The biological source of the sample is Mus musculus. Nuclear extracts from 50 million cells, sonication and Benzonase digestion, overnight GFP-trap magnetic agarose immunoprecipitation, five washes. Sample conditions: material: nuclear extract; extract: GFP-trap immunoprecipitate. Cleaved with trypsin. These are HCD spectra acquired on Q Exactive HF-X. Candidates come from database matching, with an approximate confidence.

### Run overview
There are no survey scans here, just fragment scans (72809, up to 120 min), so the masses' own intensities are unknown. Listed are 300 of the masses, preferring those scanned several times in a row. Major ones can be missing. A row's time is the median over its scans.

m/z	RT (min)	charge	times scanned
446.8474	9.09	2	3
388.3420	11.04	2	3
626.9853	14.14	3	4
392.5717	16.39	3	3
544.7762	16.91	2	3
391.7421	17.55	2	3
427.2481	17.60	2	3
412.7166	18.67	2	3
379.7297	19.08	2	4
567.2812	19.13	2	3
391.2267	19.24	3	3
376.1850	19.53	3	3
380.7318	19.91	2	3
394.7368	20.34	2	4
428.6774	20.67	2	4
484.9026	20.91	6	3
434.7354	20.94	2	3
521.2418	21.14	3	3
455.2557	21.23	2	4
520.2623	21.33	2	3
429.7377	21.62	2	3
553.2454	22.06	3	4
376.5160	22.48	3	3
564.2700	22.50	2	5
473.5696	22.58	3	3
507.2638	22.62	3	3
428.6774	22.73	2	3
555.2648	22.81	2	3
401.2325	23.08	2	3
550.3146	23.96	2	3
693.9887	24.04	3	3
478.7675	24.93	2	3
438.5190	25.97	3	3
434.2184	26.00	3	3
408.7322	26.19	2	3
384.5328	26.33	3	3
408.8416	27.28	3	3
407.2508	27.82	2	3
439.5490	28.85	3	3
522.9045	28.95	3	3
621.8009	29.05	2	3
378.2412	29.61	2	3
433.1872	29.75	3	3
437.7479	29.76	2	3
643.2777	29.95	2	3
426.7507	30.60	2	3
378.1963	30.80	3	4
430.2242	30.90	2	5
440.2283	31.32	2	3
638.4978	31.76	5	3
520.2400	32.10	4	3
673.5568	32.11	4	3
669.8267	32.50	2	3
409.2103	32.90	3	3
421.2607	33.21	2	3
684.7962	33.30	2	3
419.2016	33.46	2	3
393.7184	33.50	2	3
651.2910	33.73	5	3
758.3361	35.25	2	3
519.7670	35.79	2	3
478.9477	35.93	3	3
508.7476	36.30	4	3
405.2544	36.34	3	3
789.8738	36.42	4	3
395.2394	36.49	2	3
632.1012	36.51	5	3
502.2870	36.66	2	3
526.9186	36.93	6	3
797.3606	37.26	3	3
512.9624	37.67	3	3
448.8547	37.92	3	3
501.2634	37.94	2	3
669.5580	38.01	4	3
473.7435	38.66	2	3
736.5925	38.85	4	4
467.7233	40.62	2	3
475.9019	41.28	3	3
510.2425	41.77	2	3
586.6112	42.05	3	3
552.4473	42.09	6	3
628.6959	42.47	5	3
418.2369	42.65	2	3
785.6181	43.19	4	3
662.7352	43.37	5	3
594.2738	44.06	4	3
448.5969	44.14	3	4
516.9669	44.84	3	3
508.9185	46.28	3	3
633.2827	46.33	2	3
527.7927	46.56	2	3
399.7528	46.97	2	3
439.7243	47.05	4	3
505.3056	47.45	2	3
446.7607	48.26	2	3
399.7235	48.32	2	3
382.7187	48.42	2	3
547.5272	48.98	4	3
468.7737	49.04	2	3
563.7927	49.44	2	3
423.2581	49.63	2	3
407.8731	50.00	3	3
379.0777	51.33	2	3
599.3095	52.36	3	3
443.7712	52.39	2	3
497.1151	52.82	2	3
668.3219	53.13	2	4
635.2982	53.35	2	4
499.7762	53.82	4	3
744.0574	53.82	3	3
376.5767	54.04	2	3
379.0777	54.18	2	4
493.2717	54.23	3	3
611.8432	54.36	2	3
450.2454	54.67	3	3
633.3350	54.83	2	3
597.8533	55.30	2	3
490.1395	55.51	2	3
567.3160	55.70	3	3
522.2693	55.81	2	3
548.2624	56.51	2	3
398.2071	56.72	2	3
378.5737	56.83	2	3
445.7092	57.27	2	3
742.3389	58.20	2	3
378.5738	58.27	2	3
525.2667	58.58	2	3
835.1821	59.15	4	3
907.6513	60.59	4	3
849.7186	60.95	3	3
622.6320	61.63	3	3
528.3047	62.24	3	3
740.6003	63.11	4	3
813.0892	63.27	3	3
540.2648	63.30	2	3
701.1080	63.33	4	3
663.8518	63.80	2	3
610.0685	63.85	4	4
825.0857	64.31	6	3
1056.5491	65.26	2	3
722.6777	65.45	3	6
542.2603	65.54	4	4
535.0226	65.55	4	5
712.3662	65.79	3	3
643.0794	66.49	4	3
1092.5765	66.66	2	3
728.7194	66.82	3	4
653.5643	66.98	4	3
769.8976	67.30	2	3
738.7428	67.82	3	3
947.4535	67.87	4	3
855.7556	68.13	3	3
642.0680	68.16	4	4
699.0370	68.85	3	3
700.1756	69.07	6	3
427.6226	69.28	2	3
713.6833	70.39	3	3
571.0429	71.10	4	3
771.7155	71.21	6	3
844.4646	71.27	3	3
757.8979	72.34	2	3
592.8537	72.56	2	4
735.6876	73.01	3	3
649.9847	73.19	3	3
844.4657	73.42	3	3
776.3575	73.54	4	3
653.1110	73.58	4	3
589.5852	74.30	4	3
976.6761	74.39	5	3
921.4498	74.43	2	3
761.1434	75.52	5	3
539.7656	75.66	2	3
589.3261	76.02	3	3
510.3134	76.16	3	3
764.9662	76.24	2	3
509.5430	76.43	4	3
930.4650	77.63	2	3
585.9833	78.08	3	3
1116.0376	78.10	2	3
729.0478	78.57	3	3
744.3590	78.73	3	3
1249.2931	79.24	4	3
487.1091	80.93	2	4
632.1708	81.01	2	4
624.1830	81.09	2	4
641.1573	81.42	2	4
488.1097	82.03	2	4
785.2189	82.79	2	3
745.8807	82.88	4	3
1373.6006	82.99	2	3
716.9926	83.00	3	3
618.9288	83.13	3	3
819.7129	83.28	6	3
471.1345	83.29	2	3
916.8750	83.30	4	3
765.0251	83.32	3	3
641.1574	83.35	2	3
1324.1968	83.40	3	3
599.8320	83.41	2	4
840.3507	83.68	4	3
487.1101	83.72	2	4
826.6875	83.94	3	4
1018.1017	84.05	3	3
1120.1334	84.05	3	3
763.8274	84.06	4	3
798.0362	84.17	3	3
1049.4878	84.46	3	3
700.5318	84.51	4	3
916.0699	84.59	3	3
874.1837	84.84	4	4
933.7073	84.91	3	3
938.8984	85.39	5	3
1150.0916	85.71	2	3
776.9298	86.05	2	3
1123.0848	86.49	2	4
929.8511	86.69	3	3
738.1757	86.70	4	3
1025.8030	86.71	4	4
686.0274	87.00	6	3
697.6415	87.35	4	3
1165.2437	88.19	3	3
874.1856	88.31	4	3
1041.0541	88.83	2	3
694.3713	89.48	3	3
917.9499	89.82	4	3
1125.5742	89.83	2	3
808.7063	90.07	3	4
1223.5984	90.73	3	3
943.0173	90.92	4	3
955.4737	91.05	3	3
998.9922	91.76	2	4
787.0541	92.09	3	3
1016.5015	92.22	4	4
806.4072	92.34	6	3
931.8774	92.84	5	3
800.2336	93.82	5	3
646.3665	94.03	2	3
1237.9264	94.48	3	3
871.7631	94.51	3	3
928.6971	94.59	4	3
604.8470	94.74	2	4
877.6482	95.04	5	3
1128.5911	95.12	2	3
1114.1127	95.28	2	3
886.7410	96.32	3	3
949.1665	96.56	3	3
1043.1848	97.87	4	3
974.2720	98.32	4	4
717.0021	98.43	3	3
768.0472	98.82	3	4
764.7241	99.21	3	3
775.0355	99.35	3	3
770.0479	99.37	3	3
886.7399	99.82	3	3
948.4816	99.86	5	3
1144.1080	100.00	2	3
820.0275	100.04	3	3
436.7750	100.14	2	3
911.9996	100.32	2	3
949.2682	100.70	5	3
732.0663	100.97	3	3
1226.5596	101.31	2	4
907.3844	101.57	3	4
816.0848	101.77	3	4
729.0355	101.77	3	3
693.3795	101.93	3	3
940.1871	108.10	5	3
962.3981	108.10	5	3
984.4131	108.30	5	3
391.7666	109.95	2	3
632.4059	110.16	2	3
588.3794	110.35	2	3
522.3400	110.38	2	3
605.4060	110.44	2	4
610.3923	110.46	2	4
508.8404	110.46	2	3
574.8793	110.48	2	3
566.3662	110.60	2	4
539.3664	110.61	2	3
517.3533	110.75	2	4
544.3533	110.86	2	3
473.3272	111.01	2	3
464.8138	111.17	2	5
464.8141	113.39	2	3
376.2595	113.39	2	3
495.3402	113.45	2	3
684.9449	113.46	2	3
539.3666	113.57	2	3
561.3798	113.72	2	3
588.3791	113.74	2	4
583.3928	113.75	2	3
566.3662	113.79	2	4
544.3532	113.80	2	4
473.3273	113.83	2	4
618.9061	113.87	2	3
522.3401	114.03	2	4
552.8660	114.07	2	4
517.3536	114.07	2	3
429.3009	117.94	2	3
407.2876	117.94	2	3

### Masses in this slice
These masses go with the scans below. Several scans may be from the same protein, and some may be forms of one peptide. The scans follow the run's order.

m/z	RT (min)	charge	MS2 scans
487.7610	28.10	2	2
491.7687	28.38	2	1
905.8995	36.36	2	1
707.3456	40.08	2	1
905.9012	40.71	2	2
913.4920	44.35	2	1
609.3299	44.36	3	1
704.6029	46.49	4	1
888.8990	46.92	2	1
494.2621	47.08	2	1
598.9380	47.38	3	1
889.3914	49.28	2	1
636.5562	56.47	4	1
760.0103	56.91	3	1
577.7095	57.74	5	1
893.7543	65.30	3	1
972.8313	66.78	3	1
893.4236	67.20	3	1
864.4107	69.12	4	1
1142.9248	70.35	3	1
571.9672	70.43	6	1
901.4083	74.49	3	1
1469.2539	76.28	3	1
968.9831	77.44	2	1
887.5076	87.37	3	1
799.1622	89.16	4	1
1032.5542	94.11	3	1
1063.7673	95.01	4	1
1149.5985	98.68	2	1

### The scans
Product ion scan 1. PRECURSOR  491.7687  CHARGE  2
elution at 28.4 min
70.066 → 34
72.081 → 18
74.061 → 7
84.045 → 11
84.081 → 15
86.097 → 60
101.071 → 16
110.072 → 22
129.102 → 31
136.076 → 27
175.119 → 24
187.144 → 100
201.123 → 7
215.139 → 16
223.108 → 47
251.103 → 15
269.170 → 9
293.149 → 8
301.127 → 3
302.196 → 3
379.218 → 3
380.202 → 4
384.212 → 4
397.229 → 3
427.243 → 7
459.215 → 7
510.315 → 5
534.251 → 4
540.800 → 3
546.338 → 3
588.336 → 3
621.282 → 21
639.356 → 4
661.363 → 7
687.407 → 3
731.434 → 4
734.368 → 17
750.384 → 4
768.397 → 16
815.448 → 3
Proposed sequence: TIEELQNK[Label:13C(6)15N(2)]
Confidence: very likely, 90%
Next best: nothing close
Fragment matches: 74.061 a1, 84.045 E-H2O immonium, 86.097 L/I immonium, 101.071 Q immonium, 187.144 a2, 215.139 b2, 269.170 y2, 379.218 y3-H2O, 380.202 y3-NH3, 397.229 y3, 510.315 y4, 639.356 y5, 750.384 y6-H2O, 768.397 y6

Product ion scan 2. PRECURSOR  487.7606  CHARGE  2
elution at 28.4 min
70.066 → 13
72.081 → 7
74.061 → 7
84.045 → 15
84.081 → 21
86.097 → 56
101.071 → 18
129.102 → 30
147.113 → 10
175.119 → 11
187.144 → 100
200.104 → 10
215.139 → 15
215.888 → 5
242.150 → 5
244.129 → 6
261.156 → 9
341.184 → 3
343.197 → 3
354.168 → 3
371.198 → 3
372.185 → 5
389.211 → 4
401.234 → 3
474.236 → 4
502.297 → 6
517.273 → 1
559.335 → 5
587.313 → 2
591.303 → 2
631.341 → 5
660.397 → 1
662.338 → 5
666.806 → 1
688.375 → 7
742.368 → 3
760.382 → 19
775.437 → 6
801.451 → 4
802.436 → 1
Relative to scan 1, the neutral mass is about 8.02 Da lighter. Shared peaks include that scan's b2. Shifted by that mass: scan 1's y2 to 261.156, y3 to 389.211, y4 to 502.297, y5 to 631.341, y6 to 760.382.
Proposed sequence: TIEELQNK
Confidence: near certain, 99%
Next best: nothing close
Fragment matches: 74.061 a1, 84.045 E-H2O immonium, 84.081 K-NH3 immonium, 86.097 L/I immonium, 101.071 Q immonium, 129.102 y1-H2O, 147.113 y1, 187.144 a2, 215.139 b2, 242.150 int(LQ), 244.129 y2-NH3, 261.156 y2, 372.185 y3-NH3, 389.211 y3, 502.297 y4, 631.341 y5, 742.368 y6-H2O, 760.382 y6

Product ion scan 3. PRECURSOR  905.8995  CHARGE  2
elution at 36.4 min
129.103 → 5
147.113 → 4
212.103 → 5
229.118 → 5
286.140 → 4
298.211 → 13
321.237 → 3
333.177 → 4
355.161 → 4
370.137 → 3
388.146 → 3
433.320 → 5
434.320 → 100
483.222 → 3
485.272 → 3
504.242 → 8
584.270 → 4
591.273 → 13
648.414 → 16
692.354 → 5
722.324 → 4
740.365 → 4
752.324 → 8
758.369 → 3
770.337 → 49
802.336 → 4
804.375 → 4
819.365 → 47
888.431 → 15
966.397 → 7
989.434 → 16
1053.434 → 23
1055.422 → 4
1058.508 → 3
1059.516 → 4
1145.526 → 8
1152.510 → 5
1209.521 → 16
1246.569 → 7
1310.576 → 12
Proposed sequence: LDGSQTGVSM[Oxidation]PMSGNGEK
Confidence: near certain, 99%
Next best: nothing close
Fragment matches: 129.103 y1-H2O, 147.113 y1, 229.118 b2, 286.140 b3, 333.177 y3, 355.161 b4-H2O, 388.146 int(DGSQ), 483.222 b5-H2O, 504.242 y5, 584.270 b6-H2O, 591.273 y6, 740.365 b8-H2O, 758.369 b8, 802.336 y8-NH3, 819.365 y8, 966.397 y9, 989.434 y10-CH4SO, 1053.434 y10, 1145.526 y12-CH4SO, 1152.510 y11, 1209.521 y12, 1246.569 y13-CH4SO, 1310.576 y13

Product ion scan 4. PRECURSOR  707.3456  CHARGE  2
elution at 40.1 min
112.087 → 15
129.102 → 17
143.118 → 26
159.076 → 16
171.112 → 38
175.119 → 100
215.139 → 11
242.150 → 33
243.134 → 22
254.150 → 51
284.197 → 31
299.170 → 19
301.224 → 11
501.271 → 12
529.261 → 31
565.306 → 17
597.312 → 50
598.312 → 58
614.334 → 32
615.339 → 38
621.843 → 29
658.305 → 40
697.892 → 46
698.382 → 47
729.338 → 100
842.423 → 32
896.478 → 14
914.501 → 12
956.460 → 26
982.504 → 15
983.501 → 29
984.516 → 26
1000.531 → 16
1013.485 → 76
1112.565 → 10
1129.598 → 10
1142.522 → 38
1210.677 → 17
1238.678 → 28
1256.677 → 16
Proposed sequence: ASLEGNLAETENR[Label:13C(6)15N(4)]
Confidence: near certain, 99%
Next best: nothing close
Fragment matches: 159.076 b2, 254.150 b3-H2O, 299.170 y2, 529.261 y4, 658.305 y5, 729.338 y6, 842.423 y7, 956.460 y8, 1013.485 y9, 1142.522 y10

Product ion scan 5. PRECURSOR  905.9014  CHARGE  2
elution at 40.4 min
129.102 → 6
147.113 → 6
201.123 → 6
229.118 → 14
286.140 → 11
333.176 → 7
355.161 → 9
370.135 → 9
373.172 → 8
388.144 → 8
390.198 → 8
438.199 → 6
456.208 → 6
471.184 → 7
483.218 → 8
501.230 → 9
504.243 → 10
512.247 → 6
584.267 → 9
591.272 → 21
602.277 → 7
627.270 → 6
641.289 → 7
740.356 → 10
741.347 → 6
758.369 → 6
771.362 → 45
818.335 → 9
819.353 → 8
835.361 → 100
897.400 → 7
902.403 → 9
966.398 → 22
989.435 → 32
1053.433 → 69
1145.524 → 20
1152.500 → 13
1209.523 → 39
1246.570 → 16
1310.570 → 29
The same precursor as scan 3, but 4 min later. A modification may sit on another residue here, which would move the fragments between the two sites. Shared peaks include scan 3's y3, y5, y6, y9, y10, y11, y12 and y13.
Proposed sequence: LDGSQTGVSMPM[Oxidation]SGNGEK
Confidence: near certain, 98%
Next best: nothing close
Fragment matches: 129.102 y1-H2O, 147.113 y1, 201.123 a2, 229.118 b2, 286.140 b3, 333.176 y3, 355.161 b4-H2O, 373.172 b4, 388.144 int(DGSQ), 483.218 b5-H2O, 501.230 b5, 504.243 y5, 584.267 b6-H2O, 591.272 y6, 602.277 b6, 641.289 b7-H2O, 740.356 b8-H2O, 741.347 b8-NH3, 758.369 b8, 771.362 y8-CH4SO, 818.335 y8-NH3, 835.361 y8, 902.403 y9-CH4SO, 966.398 y9, 989.435 y10-CH4SO, 1053.433 y10, 1145.524 y12-CH4SO, 1152.500 y11, 1209.523 y12, 1246.570 y13-CH4SO, 1310.570 y13

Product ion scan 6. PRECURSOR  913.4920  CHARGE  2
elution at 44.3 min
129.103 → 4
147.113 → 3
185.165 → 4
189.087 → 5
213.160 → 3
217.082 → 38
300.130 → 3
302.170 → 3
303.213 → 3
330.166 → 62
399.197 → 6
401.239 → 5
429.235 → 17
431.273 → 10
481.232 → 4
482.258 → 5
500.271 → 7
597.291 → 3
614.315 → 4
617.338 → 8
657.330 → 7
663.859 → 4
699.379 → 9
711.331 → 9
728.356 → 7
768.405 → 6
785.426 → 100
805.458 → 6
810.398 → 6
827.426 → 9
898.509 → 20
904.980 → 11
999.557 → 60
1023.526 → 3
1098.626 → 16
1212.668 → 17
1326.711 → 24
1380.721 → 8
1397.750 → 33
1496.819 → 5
Proposed sequence: SELVANNVTLPAGEQRK
Confidence: near certain, 99%
Next best: nothing close
Fragment matches: 129.103 y1-H2O, 147.113 y1, 185.165 int(LV-CO), 189.087 a2, 213.160 int(LV), 217.082 b2, 300.130 int(ANN), 302.170 a3, 303.213 y2, 330.166 b3, 399.197 int(VANN), 401.239 a4, 429.235 b4, 431.273 y3, 482.258 b5-H2O, 500.271 b5, 597.291 b6-NH3, 614.315 b6, 617.338 y5, 663.859 y12(2+), 699.379 y13(2+), 711.331 b7-NH3, 728.356 b7, 768.405 y7-NH3, 785.426 y7, 805.458 y15(2+), 810.398 b8-NH3, 827.426 b8, 898.509 y8, 904.980 precursor-NH3(2+), 999.557 y9, 1098.626 y10, 1212.668 y11, 1326.711 y12, 1380.721 y13-NH3, 1397.750 y13, 1496.819 y14

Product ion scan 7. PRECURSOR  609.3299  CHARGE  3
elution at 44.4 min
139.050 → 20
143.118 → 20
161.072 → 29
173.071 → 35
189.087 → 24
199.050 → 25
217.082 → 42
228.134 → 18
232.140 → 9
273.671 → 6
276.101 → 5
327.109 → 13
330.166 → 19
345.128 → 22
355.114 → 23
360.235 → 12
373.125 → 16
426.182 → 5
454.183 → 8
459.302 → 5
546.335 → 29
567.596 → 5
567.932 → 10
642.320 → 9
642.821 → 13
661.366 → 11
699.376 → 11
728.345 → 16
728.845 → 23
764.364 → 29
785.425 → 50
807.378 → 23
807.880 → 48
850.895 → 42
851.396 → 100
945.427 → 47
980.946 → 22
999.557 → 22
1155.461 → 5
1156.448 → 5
Same neutral mass as scan 6, at another charge and at about the same time. Recurring here: scan 6's b2, b3, y7, y9 and y13(2+).
Proposed sequence: SELVANNVTLPAGEQRK
Confidence: very likely, 90%
Next best: nothing close
Fragment matches: 189.087 a2, 217.082 b2, 330.166 b3, 699.376 y13(2+), 785.425 y7, 999.557 y9

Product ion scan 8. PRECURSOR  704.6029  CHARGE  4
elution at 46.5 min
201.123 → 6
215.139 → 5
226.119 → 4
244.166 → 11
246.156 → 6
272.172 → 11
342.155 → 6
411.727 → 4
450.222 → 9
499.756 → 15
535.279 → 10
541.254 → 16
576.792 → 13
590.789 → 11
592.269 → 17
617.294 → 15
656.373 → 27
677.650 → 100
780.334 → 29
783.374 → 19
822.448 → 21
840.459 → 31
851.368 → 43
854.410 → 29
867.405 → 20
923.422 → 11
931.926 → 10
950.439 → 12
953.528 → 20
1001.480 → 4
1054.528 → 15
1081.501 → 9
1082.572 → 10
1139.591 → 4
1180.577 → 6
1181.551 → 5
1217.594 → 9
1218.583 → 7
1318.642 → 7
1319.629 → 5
Proposed sequence: RPLTTSPSLEGTQETYTVAHEENVR
Confidence: very likely, 90%
Next best: nothing close
Fragment matches: 411.727 b8-H2O(2+), 656.373 b6, 783.374 y6, 822.448 b8-H2O, 840.459 b8, 854.410 y7, 867.405 y15(2+), 923.422 y16-NH3(2+), 931.926 y16(2+), 953.528 b9, 1054.528 y9, 1082.572 b10, 1139.591 b11, 1217.594 y10, 1318.642 y11

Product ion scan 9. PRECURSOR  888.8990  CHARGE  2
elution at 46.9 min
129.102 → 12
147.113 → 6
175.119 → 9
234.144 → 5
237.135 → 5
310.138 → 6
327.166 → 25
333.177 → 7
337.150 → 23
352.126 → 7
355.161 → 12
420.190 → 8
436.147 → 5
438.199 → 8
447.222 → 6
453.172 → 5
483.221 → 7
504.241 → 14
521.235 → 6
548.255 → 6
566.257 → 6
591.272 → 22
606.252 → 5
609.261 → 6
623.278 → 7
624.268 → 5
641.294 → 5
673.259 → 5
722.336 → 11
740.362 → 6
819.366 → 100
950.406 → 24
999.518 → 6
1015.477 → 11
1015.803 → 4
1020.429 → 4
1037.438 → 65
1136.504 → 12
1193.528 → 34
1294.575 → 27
Relative to scan 3, the neutral mass is about 34.00 Da lighter. Recurring here: scan 3's y1, y3, y5, y6 and y8.
Proposed sequence: LD[Dehydrated]GSQTGVSMPMSGNGEK
Confidence: toss-up, 60%
Next best: LDGS[Dehydrated]QTGVSMPMSGNGEK - long shot, 30%; none of these - long shot, 10%
The site of the modification is ambiguous.
Fragment matches (top candidate): 129.102 y1-H2O, 147.113 y1, 327.166 a4, 333.177 y3, 337.150 b4-H2O, 355.161 b4, 447.222 y4, 483.221 b5, 504.241 y5, 566.257 b6-H2O, 591.272 y6, 623.278 b7-H2O, 624.268 b7-NH3, 641.294 b7, 740.362 b8, 819.366 y8, 950.406 y9, 1037.438 y10, 1136.504 y11, 1193.528 y12, 1294.575 y13

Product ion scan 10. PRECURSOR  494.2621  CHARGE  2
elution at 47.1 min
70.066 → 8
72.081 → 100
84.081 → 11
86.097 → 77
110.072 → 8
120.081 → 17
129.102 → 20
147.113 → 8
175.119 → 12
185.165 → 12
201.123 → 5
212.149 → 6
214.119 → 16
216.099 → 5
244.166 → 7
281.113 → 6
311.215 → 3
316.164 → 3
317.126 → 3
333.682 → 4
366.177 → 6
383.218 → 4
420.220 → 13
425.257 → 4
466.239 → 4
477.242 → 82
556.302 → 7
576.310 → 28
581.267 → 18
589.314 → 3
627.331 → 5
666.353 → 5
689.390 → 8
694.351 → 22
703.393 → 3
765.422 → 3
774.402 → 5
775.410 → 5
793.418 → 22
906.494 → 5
Proposed sequence: VNFAHFPR
Confidence: near certain, 98%
Next best: nothing close
Fragment matches: 70.066 P immonium, 72.081 V immonium, 110.072 H immonium, 120.081 F immonium, 175.119 y1, 214.119 b2, 556.302 y4, 627.331 y5, 774.402 y6
Probable co-eluting peptide: SQIHDIVLVGGSTR, 3+, precursor 494.61. Ions: 216.099 b2, 420.220 y4, 466.239 b4, 477.242 y5, 576.310 y6, 581.267 b5, 689.390 y7, 694.351 b6, 793.418 b7

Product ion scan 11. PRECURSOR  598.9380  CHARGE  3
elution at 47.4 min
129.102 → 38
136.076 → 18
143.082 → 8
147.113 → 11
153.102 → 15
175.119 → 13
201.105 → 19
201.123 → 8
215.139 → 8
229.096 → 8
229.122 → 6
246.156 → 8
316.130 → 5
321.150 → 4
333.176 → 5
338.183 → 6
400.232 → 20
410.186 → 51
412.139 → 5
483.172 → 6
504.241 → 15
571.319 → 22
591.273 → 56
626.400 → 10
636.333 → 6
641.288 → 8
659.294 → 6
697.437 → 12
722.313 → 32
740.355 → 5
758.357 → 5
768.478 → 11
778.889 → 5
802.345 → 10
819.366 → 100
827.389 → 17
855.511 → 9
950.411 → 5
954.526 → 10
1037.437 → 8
Compared with scan 3, the neutral mass is about 15.99 Da lighter. Shared peaks include scan 3's y1, y3, y5, y6 and y8. Shifted by that mass: that scan's y9 to 950.411, y10 to 1037.437.
Proposed sequence: LDGSQTGVSMPMSGNGEK
Confidence: near certain, 99%
Next best: nothing close
Fragment matches: 129.102 y1-H2O, 147.113 y1, 201.123 a2, 316.130 int(SMP), 333.176 y3, 410.186 y8(2+), 504.241 y5, 591.273 y6, 641.288 b7-H2O, 659.294 b7, 722.313 y7, 740.355 b8-H2O, 802.345 y8-NH3, 819.366 y8, 827.389 b9-H2O, 950.411 y9, 1037.437 y10

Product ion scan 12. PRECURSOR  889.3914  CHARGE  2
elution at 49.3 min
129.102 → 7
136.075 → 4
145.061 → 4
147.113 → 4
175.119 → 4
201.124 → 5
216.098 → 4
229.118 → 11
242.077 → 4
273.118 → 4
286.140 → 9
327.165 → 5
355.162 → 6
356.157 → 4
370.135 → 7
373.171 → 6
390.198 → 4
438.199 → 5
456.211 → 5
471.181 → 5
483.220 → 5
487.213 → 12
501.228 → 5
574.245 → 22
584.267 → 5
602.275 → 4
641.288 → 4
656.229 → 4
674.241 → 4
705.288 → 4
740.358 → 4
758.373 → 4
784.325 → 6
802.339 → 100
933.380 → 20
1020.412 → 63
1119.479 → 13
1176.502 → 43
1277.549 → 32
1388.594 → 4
Relative to scan 11, this peptide measures about 17.02 Da lighter. Shared peaks include scan 11's y1. Moved by the same mass: scan 11's y5 to 487.213, y6 to 574.245, y7 to 705.288, y8 to 802.339, y9 to 933.380.
Proposed sequence: LDGSQTGVSMPMSGN[Ammonia-loss]GEK
Confidence: likely, 70%
Next best: none of these - long shot, 30%
Fragment matches: 129.102 y1-H2O, 145.061 int(GS), 147.113 y1, 201.124 a2, 216.098 int(SQ), 229.118 b2, 242.077 int(SGN[Ammonia-loss]), 273.118 int(GSQ), 286.140 b3, 355.162 b4-H2O, 373.171 b4, 483.220 b5-H2O, 487.213 y5, 501.228 b5, 574.245 y6, 584.267 b6-H2O, 602.275 b6, 641.288 b7-H2O, 705.288 y7, 740.358 b8-H2O, 758.373 b8, 784.325 y8-H2O, 802.339 y8, 933.380 y9, 1020.412 y10, 1119.479 y11, 1176.502 y12, 1277.549 y13

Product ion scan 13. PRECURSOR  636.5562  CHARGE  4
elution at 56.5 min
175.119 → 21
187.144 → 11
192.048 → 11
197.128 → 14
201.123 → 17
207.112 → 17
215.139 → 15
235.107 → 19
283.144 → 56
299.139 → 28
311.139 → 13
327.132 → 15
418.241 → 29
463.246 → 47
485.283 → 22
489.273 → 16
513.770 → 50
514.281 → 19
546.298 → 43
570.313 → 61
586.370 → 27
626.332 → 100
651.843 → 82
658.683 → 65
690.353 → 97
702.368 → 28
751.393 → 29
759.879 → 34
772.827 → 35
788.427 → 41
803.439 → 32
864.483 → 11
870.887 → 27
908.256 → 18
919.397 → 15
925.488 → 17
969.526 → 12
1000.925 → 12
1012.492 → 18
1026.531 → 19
Proposed sequence: GPPDFSSDEEREPTPVLGSGASVGR
Confidence: very likely, 90%
Next best: nothing close
Fragment matches: 175.119 y1, 418.241 y4, 489.273 y5, 546.298 y6, 690.353 y8, 772.827 b14(2+), 803.439 y9, 870.887 b16(2+)

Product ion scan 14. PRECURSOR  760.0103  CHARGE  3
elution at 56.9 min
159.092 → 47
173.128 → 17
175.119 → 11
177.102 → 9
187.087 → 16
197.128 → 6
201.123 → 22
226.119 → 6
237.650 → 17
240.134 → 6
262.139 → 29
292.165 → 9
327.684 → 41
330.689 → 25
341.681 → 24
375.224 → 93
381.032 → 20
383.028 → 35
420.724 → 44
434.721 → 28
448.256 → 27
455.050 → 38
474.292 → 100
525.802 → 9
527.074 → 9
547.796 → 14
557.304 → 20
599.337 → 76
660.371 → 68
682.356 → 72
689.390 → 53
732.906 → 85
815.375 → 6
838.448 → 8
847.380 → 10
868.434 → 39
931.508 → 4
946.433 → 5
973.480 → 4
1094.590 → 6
Proposed sequence: not identified

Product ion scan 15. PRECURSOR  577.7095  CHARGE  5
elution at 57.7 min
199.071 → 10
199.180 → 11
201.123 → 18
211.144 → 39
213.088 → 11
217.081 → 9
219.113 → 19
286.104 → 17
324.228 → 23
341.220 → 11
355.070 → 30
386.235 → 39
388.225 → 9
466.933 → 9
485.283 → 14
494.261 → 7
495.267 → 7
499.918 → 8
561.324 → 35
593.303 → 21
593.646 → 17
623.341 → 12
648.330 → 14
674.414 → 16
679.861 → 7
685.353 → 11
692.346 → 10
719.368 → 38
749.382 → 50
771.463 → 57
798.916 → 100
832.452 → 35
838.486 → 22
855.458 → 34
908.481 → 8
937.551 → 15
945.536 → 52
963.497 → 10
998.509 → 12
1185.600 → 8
Proposed sequence: RVETSQHFRIDGAVISESTPIAETIK
Confidence: very likely, 90%
Next best: nothing close
Fragment matches: 199.071 int(SE-H2O), 201.123 int(IS), 211.144 int(PI), 217.081 int(SE), 341.220 int(GAVI), 386.235 y7(2+), 561.324 y5, 674.414 y6, 685.353 b11(2+), 749.382 b13(2+), 771.463 y7, 798.916 b14(2+), 855.458 b15(2+), 963.497 b17(2+)

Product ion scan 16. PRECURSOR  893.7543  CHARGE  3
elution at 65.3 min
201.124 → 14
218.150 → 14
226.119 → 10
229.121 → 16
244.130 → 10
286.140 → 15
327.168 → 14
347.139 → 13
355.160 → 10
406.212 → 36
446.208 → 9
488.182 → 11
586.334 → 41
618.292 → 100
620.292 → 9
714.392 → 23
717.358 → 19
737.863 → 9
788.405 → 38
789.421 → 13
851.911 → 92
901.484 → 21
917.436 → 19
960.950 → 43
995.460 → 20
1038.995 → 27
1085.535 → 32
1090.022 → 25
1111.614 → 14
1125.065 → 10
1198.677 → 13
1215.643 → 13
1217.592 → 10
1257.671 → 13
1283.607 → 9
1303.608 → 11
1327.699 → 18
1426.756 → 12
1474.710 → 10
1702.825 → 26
Proposed sequence: LDGSQTGVSMPMSGN[Deamidated]GEKLAVPDGMAK picked at isotope +1
Confidence: very likely, 90%
Next best: nothing close
Fragment matches: 201.124 a2, 218.150 y2, 226.119 int(GVS-H2O), 229.121 b2, 244.130 int(GVS), 286.140 b3, 355.160 b4-H2O, 406.212 y4, 488.182 int(PMSGN[Deamidated]), 618.292 y6, 717.358 y7, 737.863 y15(2+), 788.405 y8, 851.911 y17(2+), 901.484 y9, 917.436 y18(2+), 960.950 y19(2+), 1038.995 y21(2+), 1215.643 y12, 1474.710 y15, 1702.825 y17

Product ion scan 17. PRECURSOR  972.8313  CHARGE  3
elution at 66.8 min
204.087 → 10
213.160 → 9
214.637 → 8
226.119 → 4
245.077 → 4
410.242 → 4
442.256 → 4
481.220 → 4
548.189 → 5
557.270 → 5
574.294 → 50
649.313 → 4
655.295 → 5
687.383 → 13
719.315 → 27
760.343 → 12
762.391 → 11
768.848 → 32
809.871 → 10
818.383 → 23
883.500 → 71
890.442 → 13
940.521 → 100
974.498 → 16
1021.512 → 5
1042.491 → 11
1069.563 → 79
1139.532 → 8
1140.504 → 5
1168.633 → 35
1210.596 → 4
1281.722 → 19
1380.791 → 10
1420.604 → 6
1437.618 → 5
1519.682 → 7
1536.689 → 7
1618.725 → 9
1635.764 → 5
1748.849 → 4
Proposed sequence: QHQSPALQSTDDEVVLVEGPVLPQSSR
Confidence: near certain, 99%
Next best: nothing close
Fragment matches: 213.160 int(VL), 226.119 int(PQ), 245.077 int(DE), 410.242 int(PALQ), 442.256 y8(2+), 481.220 b4, 557.270 y5-NH3, 574.294 y5, 649.313 b6, 687.383 y6, 719.315 b13(2+), 760.343 b14-NH3(2+), 762.391 b7, 768.848 b14(2+), 809.871 b15-NH3(2+), 818.383 b15(2+), 883.500 y8, 890.442 b8, 940.521 y9, 1069.563 y10, 1168.633 y11, 1281.722 y12, 1380.791 y13, 1420.604 b13-NH3, 1437.618 b13, 1519.682 b14-NH3, 1536.689 b14, 1618.725 b15-NH3, 1635.764 b15, 1748.849 b16

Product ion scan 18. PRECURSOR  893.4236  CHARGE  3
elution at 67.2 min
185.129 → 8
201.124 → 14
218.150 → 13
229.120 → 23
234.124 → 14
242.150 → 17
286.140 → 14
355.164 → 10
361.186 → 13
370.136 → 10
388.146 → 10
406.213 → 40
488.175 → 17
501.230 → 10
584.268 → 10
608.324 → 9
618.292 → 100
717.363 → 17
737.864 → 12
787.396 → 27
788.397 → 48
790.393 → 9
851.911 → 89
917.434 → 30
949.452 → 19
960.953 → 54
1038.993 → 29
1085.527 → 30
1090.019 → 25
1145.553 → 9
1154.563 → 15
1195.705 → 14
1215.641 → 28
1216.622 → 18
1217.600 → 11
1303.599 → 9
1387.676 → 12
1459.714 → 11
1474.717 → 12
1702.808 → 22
Relative to scan 11, the neutral mass is about 883.46 Da heavier. Shifted by that mass, divided by the ion's charge: that scan's y6 to 1474.717 (y15 here), y8 to 1702.808 (y17 here), y8(2+) to 851.911 (y17(2+) here).
Proposed sequence: LDGSQTGVSMPMSGN[Deamidated]GEKLAVPDGMAK
Confidence: near certain, 98%
Next best: nothing close
Fragment matches: 185.129 int(LA), 201.124 a2, 218.150 y2, 229.120 b2, 286.140 b3, 355.164 b4-H2O, 388.146 int(DGSQ), 406.213 y4, 501.230 b5, 584.268 b6-H2O, 608.324 y12(2+), 618.292 y6, 717.363 y7, 737.864 y15(2+), 788.397 y8, 851.911 y17(2+), 917.434 y18(2+), 960.953 y19(2+), 1038.993 y21(2+), 1215.641 y12, 1474.717 y15, 1702.808 y17

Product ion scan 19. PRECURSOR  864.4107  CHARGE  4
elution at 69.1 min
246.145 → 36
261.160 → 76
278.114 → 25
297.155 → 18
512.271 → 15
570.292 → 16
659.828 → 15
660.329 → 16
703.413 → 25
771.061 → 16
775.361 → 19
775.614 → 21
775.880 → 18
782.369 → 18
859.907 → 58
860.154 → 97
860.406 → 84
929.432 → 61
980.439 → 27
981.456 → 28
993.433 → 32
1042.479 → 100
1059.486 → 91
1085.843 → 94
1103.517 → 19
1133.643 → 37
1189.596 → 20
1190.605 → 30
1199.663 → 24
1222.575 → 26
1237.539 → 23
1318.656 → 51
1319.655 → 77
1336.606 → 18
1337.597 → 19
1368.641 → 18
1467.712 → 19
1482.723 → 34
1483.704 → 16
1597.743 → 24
Proposed sequence: unknown

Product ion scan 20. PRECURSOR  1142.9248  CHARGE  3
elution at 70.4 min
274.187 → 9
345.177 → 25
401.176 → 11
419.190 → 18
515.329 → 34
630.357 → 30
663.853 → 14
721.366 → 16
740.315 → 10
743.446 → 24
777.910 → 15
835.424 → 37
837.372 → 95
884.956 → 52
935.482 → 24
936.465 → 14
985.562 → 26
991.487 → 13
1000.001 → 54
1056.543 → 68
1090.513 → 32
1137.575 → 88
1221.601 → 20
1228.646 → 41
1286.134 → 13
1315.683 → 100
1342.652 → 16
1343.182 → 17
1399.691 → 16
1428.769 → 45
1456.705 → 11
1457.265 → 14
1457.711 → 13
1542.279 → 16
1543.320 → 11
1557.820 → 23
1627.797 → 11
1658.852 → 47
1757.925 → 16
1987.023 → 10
Proposed sequence: KTDKPRLEDKDDLDVTELSNEELLDQLVR
Confidence: near certain, 99%
Next best: nothing close
Fragment matches: 274.187 y2, 345.177 b3, 515.329 y4, 630.357 y5, 663.853 b11(2+), 721.366 b12(2+), 743.446 y6, 777.910 b13(2+), 835.424 b14(2+), 884.956 b15(2+), 935.482 b16(2+), 985.562 y8, 991.487 b17-NH3(2+), 1000.001 b17(2+), 1056.543 b18(2+), 1221.601 b21(2+), 1228.646 y10, 1286.134 b22(2+), 1315.683 y11, 1342.652 b23(2+), 1428.769 y12, 1456.705 b25(2+), 1557.820 y13, 1658.852 y14, 1757.925 y15

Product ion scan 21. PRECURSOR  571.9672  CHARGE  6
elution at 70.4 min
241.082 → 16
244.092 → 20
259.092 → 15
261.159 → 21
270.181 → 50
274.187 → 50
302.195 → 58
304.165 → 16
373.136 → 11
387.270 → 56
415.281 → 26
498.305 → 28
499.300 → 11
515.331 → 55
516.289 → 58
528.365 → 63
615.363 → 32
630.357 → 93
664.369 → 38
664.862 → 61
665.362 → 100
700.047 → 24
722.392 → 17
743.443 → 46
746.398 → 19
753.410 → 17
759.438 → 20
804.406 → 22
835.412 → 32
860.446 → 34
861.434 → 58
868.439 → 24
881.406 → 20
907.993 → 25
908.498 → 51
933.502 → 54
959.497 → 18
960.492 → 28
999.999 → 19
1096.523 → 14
Same neutral mass as scan 20, in a different charge state and at about the same time. Shared peaks include scan 20's b14(2+), b17(2+), y2, y4, y5 and y6.
Proposed sequence: KTDKPRLEDKDDLDVTELSNEELLDQLVR
Confidence: very likely, 90%
Next best: nothing close
Fragment matches: 274.187 y2, 373.136 int(NEE), 387.270 y3, 498.305 y4-NH3, 515.331 y4, 630.357 y5, 743.443 y6, 835.412 b14(2+), 999.999 b17(2+)

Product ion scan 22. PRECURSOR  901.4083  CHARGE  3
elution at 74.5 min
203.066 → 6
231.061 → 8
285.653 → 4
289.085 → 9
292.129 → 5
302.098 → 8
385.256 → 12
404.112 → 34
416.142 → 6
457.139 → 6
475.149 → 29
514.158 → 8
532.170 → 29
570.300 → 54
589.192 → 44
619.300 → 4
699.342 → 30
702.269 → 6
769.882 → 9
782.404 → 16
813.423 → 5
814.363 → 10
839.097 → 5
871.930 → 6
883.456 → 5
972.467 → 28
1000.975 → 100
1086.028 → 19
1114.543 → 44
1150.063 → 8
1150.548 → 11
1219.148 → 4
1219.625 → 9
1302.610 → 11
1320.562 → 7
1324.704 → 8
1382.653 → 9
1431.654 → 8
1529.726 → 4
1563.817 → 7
Proposed sequence: [Acetyl]-MDDAGGLGGSGGFRPGVDSLDEPPNSR
Confidence: near certain, 99%
Next best: nothing close
Fragment matches: 203.066 int(DS), 231.061 int(DD), 285.653 y5(2+), 289.085 b2, 302.098 int(DDA), 404.112 b3, 457.139 b4-H2O, 475.149 b4, 514.158 b5-H2O, 532.170 b5, 570.300 y5, 589.192 b6, 699.342 y6, 769.882 y14(2+), 814.363 y7, 871.930 y16(2+), 972.467 y19(2+), 1000.975 y20(2+), 1086.028 y22(2+), 1114.543 y23(2+), 1150.063 y24(2+), 1320.562 b14, 1382.653 y13

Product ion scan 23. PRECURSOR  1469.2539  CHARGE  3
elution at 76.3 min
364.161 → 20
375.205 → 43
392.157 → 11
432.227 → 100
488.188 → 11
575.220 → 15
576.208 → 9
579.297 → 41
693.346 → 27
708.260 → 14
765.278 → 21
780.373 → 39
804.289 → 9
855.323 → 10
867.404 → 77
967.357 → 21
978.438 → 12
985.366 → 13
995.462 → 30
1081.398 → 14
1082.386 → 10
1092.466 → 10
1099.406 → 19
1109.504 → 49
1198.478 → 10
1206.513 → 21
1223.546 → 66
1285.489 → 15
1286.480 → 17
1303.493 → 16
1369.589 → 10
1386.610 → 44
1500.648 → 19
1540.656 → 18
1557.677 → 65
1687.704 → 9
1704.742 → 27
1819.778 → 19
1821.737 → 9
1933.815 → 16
Proposed sequence: no reliable match

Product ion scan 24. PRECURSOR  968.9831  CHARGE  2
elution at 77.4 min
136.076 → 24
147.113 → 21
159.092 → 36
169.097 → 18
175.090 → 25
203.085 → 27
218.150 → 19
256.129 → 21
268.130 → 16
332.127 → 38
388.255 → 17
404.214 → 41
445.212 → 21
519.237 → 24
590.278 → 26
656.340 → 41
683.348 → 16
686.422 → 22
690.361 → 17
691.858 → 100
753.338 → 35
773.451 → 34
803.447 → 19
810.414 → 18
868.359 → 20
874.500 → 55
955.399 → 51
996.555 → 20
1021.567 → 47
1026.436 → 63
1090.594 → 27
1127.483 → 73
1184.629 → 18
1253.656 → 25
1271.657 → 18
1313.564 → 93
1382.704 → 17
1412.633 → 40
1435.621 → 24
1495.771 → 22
Proposed sequence: PASWNQYTSVLNGGLAMK
Confidence: very likely, 90%
Next best: nothing close
Fragment matches: 136.076 Y immonium, 147.113 y1, 159.092 W immonium, 169.097 b2, 256.129 b3, 690.361 y7, 803.447 y8, 1090.594 y11, 1253.656 y12, 1495.771 y14

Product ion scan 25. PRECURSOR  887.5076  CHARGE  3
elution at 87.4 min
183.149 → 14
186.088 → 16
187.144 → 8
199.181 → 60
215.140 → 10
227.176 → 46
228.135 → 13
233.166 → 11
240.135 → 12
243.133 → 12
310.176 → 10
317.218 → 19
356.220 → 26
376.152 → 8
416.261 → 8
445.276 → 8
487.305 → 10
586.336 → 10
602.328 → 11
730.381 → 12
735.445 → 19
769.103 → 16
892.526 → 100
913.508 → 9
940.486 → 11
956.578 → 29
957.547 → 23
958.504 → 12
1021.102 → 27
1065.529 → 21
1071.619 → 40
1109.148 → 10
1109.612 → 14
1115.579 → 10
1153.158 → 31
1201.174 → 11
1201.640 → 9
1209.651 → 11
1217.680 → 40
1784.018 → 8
Proposed sequence: LLEYTEKPLYQNLRDILLQGLK
Confidence: very likely, 90%
Next best: nothing close
Fragment matches: 186.088 int(QG), 199.181 a2, 215.140 int(LE-CO), 227.176 b2, 228.135 int(NL), 243.133 int(LE), 317.218 y3, 356.220 b3, 445.276 y4, 602.328 b5-H2O, 769.103 y19(3+), 892.526 y15(2+), 956.578 y16(2+), 1021.102 y17(2+), 1071.619 y18(2+), 1153.158 y19(2+), 1201.174 b20(2+), 1217.680 y20(2+), 1784.018 y15

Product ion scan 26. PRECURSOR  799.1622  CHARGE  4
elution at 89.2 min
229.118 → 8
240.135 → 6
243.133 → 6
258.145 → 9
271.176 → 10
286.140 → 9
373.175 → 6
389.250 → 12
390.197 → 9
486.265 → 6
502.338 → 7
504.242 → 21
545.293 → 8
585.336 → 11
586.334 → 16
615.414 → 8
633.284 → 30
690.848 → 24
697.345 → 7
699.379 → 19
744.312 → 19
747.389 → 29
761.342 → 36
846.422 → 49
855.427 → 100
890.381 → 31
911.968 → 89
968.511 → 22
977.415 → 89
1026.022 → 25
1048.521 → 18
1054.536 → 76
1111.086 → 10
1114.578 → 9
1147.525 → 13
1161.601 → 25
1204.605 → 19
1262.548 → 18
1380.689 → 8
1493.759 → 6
Proposed sequence: RSELVNWYLKEIESEIDSEEELINKK
Confidence: very likely, 90%
Next best: nothing close
Fragment matches: 389.250 y3, 486.265 b4, 502.338 y4, 545.293 y9(2+), 585.336 b5, 615.414 y5, 699.379 b6, 1048.521 b8, 1161.601 b9, 1204.605 y10
Probable co-eluting peptide: GAGLSATIARSEHEISEIIDGLSEQENNEK, 4+, precursor 800.15. Ions: 390.197 y3, 504.242 y4, 633.284 y5, 761.342 y6, 890.381 y7, 977.415 y8, 1114.578 b12, 1147.525 y10, 1262.548 y11, 1380.689 b14

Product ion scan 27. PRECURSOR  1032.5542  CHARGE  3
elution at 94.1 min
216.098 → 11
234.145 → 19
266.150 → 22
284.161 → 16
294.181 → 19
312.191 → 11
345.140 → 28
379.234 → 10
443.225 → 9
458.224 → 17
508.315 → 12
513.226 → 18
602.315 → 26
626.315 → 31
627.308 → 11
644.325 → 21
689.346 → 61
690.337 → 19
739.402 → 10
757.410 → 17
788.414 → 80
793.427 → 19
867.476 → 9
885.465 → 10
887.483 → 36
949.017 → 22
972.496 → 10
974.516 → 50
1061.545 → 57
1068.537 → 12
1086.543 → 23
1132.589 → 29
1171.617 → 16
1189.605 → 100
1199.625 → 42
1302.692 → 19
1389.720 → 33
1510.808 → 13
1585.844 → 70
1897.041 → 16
Proposed sequence: TNEISVIQSGGIPTLPVSLGASSVVSN[Ammonia-loss]GTISK
Confidence: likely, 70%
Next best: none of these - long shot, 30%
Fragment matches: 216.098 b2, 234.145 y2, 266.150 int(PVS-H2O), 284.161 int(PVS), 294.181 int(IPT-H2O), 312.191 int(IPT), 345.140 b3, 458.224 b4, 508.315 int(PTLPV), 602.315 y6, 626.315 b6-H2O, 644.325 b6, 689.346 y7, 739.402 b7-H2O, 757.410 b7, 788.414 y8, 793.427 y17(2+), 885.465 b8, 887.483 y9, 949.017 y20(2+), 972.496 b9, 974.516 y10, 1061.545 y11, 1068.537 b11-H2O, 1086.543 b11, 1132.589 y12, 1189.605 y13, 1199.625 b12, 1302.692 y14, 1389.720 y15, 1510.808 b15, 1585.844 y17, 1897.041 y20

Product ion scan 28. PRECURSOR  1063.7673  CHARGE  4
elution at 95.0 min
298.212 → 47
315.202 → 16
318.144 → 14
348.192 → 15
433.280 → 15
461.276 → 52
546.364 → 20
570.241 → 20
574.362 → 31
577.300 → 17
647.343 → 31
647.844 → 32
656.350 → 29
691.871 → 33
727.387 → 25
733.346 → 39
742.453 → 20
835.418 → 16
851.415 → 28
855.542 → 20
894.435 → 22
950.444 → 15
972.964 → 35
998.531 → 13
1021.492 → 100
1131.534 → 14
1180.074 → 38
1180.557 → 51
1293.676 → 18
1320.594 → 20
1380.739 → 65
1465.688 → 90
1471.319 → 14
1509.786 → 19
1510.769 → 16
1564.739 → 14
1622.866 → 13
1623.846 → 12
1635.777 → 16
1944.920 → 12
Proposed sequence: ALLYLPIAPEVEDPEENPYGPPPDAVPSSLMDEGASSEKK
Confidence: very likely, 90%
Next best: nothing close
Fragment matches: 298.212 b3, 318.144 int(PYG), 433.280 a4, 461.276 b4, 546.364 a5, 570.241 int(PEVED), 574.362 b5, 577.300 int(PPPDAV), 733.346 y14(2+), 835.418 y8, 855.542 b8, 950.444 y9, 972.964 y19(2+), 1021.492 y20(2+), 1131.534 y22(2+), 1465.688 y14, 1564.739 y15, 1635.777 y16, 1944.920 y19
Probable co-eluting peptide: NNAVATKEVLAEAAAILEPVGLQEEAELPAK, 3+, precursor 1063.57. Ions: 315.202 y3, 1380.739 y13, 1509.786 y14, 1622.866 y15

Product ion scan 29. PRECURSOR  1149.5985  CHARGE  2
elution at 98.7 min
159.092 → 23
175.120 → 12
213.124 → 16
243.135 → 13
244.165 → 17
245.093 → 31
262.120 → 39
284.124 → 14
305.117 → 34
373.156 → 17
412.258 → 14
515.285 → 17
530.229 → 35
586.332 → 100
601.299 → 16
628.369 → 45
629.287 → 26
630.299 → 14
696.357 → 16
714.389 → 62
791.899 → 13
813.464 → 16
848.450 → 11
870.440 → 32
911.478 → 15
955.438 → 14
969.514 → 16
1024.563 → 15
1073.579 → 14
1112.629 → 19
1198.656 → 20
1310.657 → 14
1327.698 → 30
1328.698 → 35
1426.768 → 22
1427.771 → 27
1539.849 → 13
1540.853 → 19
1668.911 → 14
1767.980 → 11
Proposed sequence: LSGKELPADLGLESGDLIEVWG
Confidence: very likely, 90%
Next best: nothing close
Fragment matches: 159.092 W immonium, 262.120 y2, 284.124 int(PAD), 515.285 b5, 628.369 b6, 791.899 b16(2+), 848.450 b17(2+), 870.440 y8-H2O, 911.478 b9, 969.514 b19(2+), 1024.563 b10

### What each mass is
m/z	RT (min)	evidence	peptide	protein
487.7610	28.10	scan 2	TIEELQNK	KRT17 of Homo sapiens (or a close relative), a contaminant
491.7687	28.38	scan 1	TIEELQNK[Label:13C(6)15N(2)]	KRT17 of Homo sapiens (or a close relative), a contaminant
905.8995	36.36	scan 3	LDGSQTGVSM[Oxidation]PMSGNGEK	Sall4
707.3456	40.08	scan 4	ASLEGNLAETENR[Label:13C(6)15N(4)]	KRT17 of Homo sapiens (or a close relative), a contaminant
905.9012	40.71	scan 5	LDGSQTGVSMPM[Oxidation]SGNGEK	Sall4
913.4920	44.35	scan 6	SELVANNVTLPAGEQRK	Tmpo
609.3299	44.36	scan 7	SELVANNVTLPAGEQRK	Tmpo
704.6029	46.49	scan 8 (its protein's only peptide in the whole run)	RPLTTSPSLEGTQETYTVAHEENVR	Mcrip2 (rests on one peptide)
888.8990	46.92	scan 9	LD[Dehydrated]GSQTGVSMPMSGNGEK (site uncertain)	Sall4
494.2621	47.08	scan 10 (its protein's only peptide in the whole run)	VNFAHFPR	Lrrtm1 (rests on one peptide)
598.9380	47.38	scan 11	LDGSQTGVSMPMSGNGEK	Sall4
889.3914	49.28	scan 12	LDGSQTGVSMPMSGN[Ammonia-loss]GEK (uncertain)	Sall4, if the peptide is right
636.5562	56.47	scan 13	GPPDFSSDEEREPTPVLGSGASVGR	Tmpo
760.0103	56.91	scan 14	not assigned	-
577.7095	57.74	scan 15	RVETSQHFRIDGAVISESTPIAETIK	Tmpo
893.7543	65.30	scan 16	LDGSQTGVSMPMSGN[Deamidated]GEKLAVPDGMAK picked at isotope +1	Sall4
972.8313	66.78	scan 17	QHQSPALQSTDDEVVLVEGPVLPQSSR	Nfatc2ip
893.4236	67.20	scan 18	LDGSQTGVSMPMSGN[Deamidated]GEKLAVPDGMAK	Sall4
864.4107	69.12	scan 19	not assigned	-
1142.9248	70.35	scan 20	KTDKPRLEDKDDLDVTELSNEELLDQLVR	Tmpo
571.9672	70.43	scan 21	KTDKPRLEDKDDLDVTELSNEELLDQLVR	Tmpo
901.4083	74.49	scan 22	[Acetyl]-MDDAGGLGGSGGFRPGVDSLDEPPNSR	Rbm45
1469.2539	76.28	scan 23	not assigned	-
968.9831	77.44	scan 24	PASWNQYTSVLNGGLAMK	Sall4
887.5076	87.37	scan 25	LLEYTEKPLYQNLRDILLQGLK	Vrk1
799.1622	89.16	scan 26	RSELVNWYLKEIESEIDSEEELINKK	Mcm6
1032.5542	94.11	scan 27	TNEISVIQSGGIPTLPVSLGASSVVSN[Ammonia-loss]GTISK (uncertain)	Sall4, if the peptide is right
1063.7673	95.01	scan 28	ALLYLPIAPEVEDPEENPYGPPPDAVPSSLMDEGASSEKK	Rbbp5
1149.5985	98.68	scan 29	LSGKELPADLGLESGDLIEVWG	Nfatc2ip

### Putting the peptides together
- Scans 1, 2 and 4: 2 peptides of Keratin, type I cytoskeletal 17 (KRT17, Q04695, Homo sapiens), a common contaminant. These scans cover residues 137-144 and 322-334 of its 432 residues.
- Scans 3, 5, 9, 11, 16, 18 and 24: 3 peptides of Sal-like protein 4 (Sall4, Q8BX22). These scans cover residues 976-993 and 1026-1052 of its 1067 residues. Scans 12 and 27 may belong here too.
- Scans 6, 7, 13, 15, 20 and 21: 4 peptides of Lamina-associated polypeptide 2, isoforms beta/delta/epsilon/gamma (Tmpo, Q61029). These scans cover residues 18-34, 61-85, 97-125 and 260-285 of its 452 residues.
- Scans 17 and 29: 2 peptides of NFATC2-interacting protein (Nfatc2ip, O09130). These scans cover residues 230-256 and 391-412 of its 412 residues.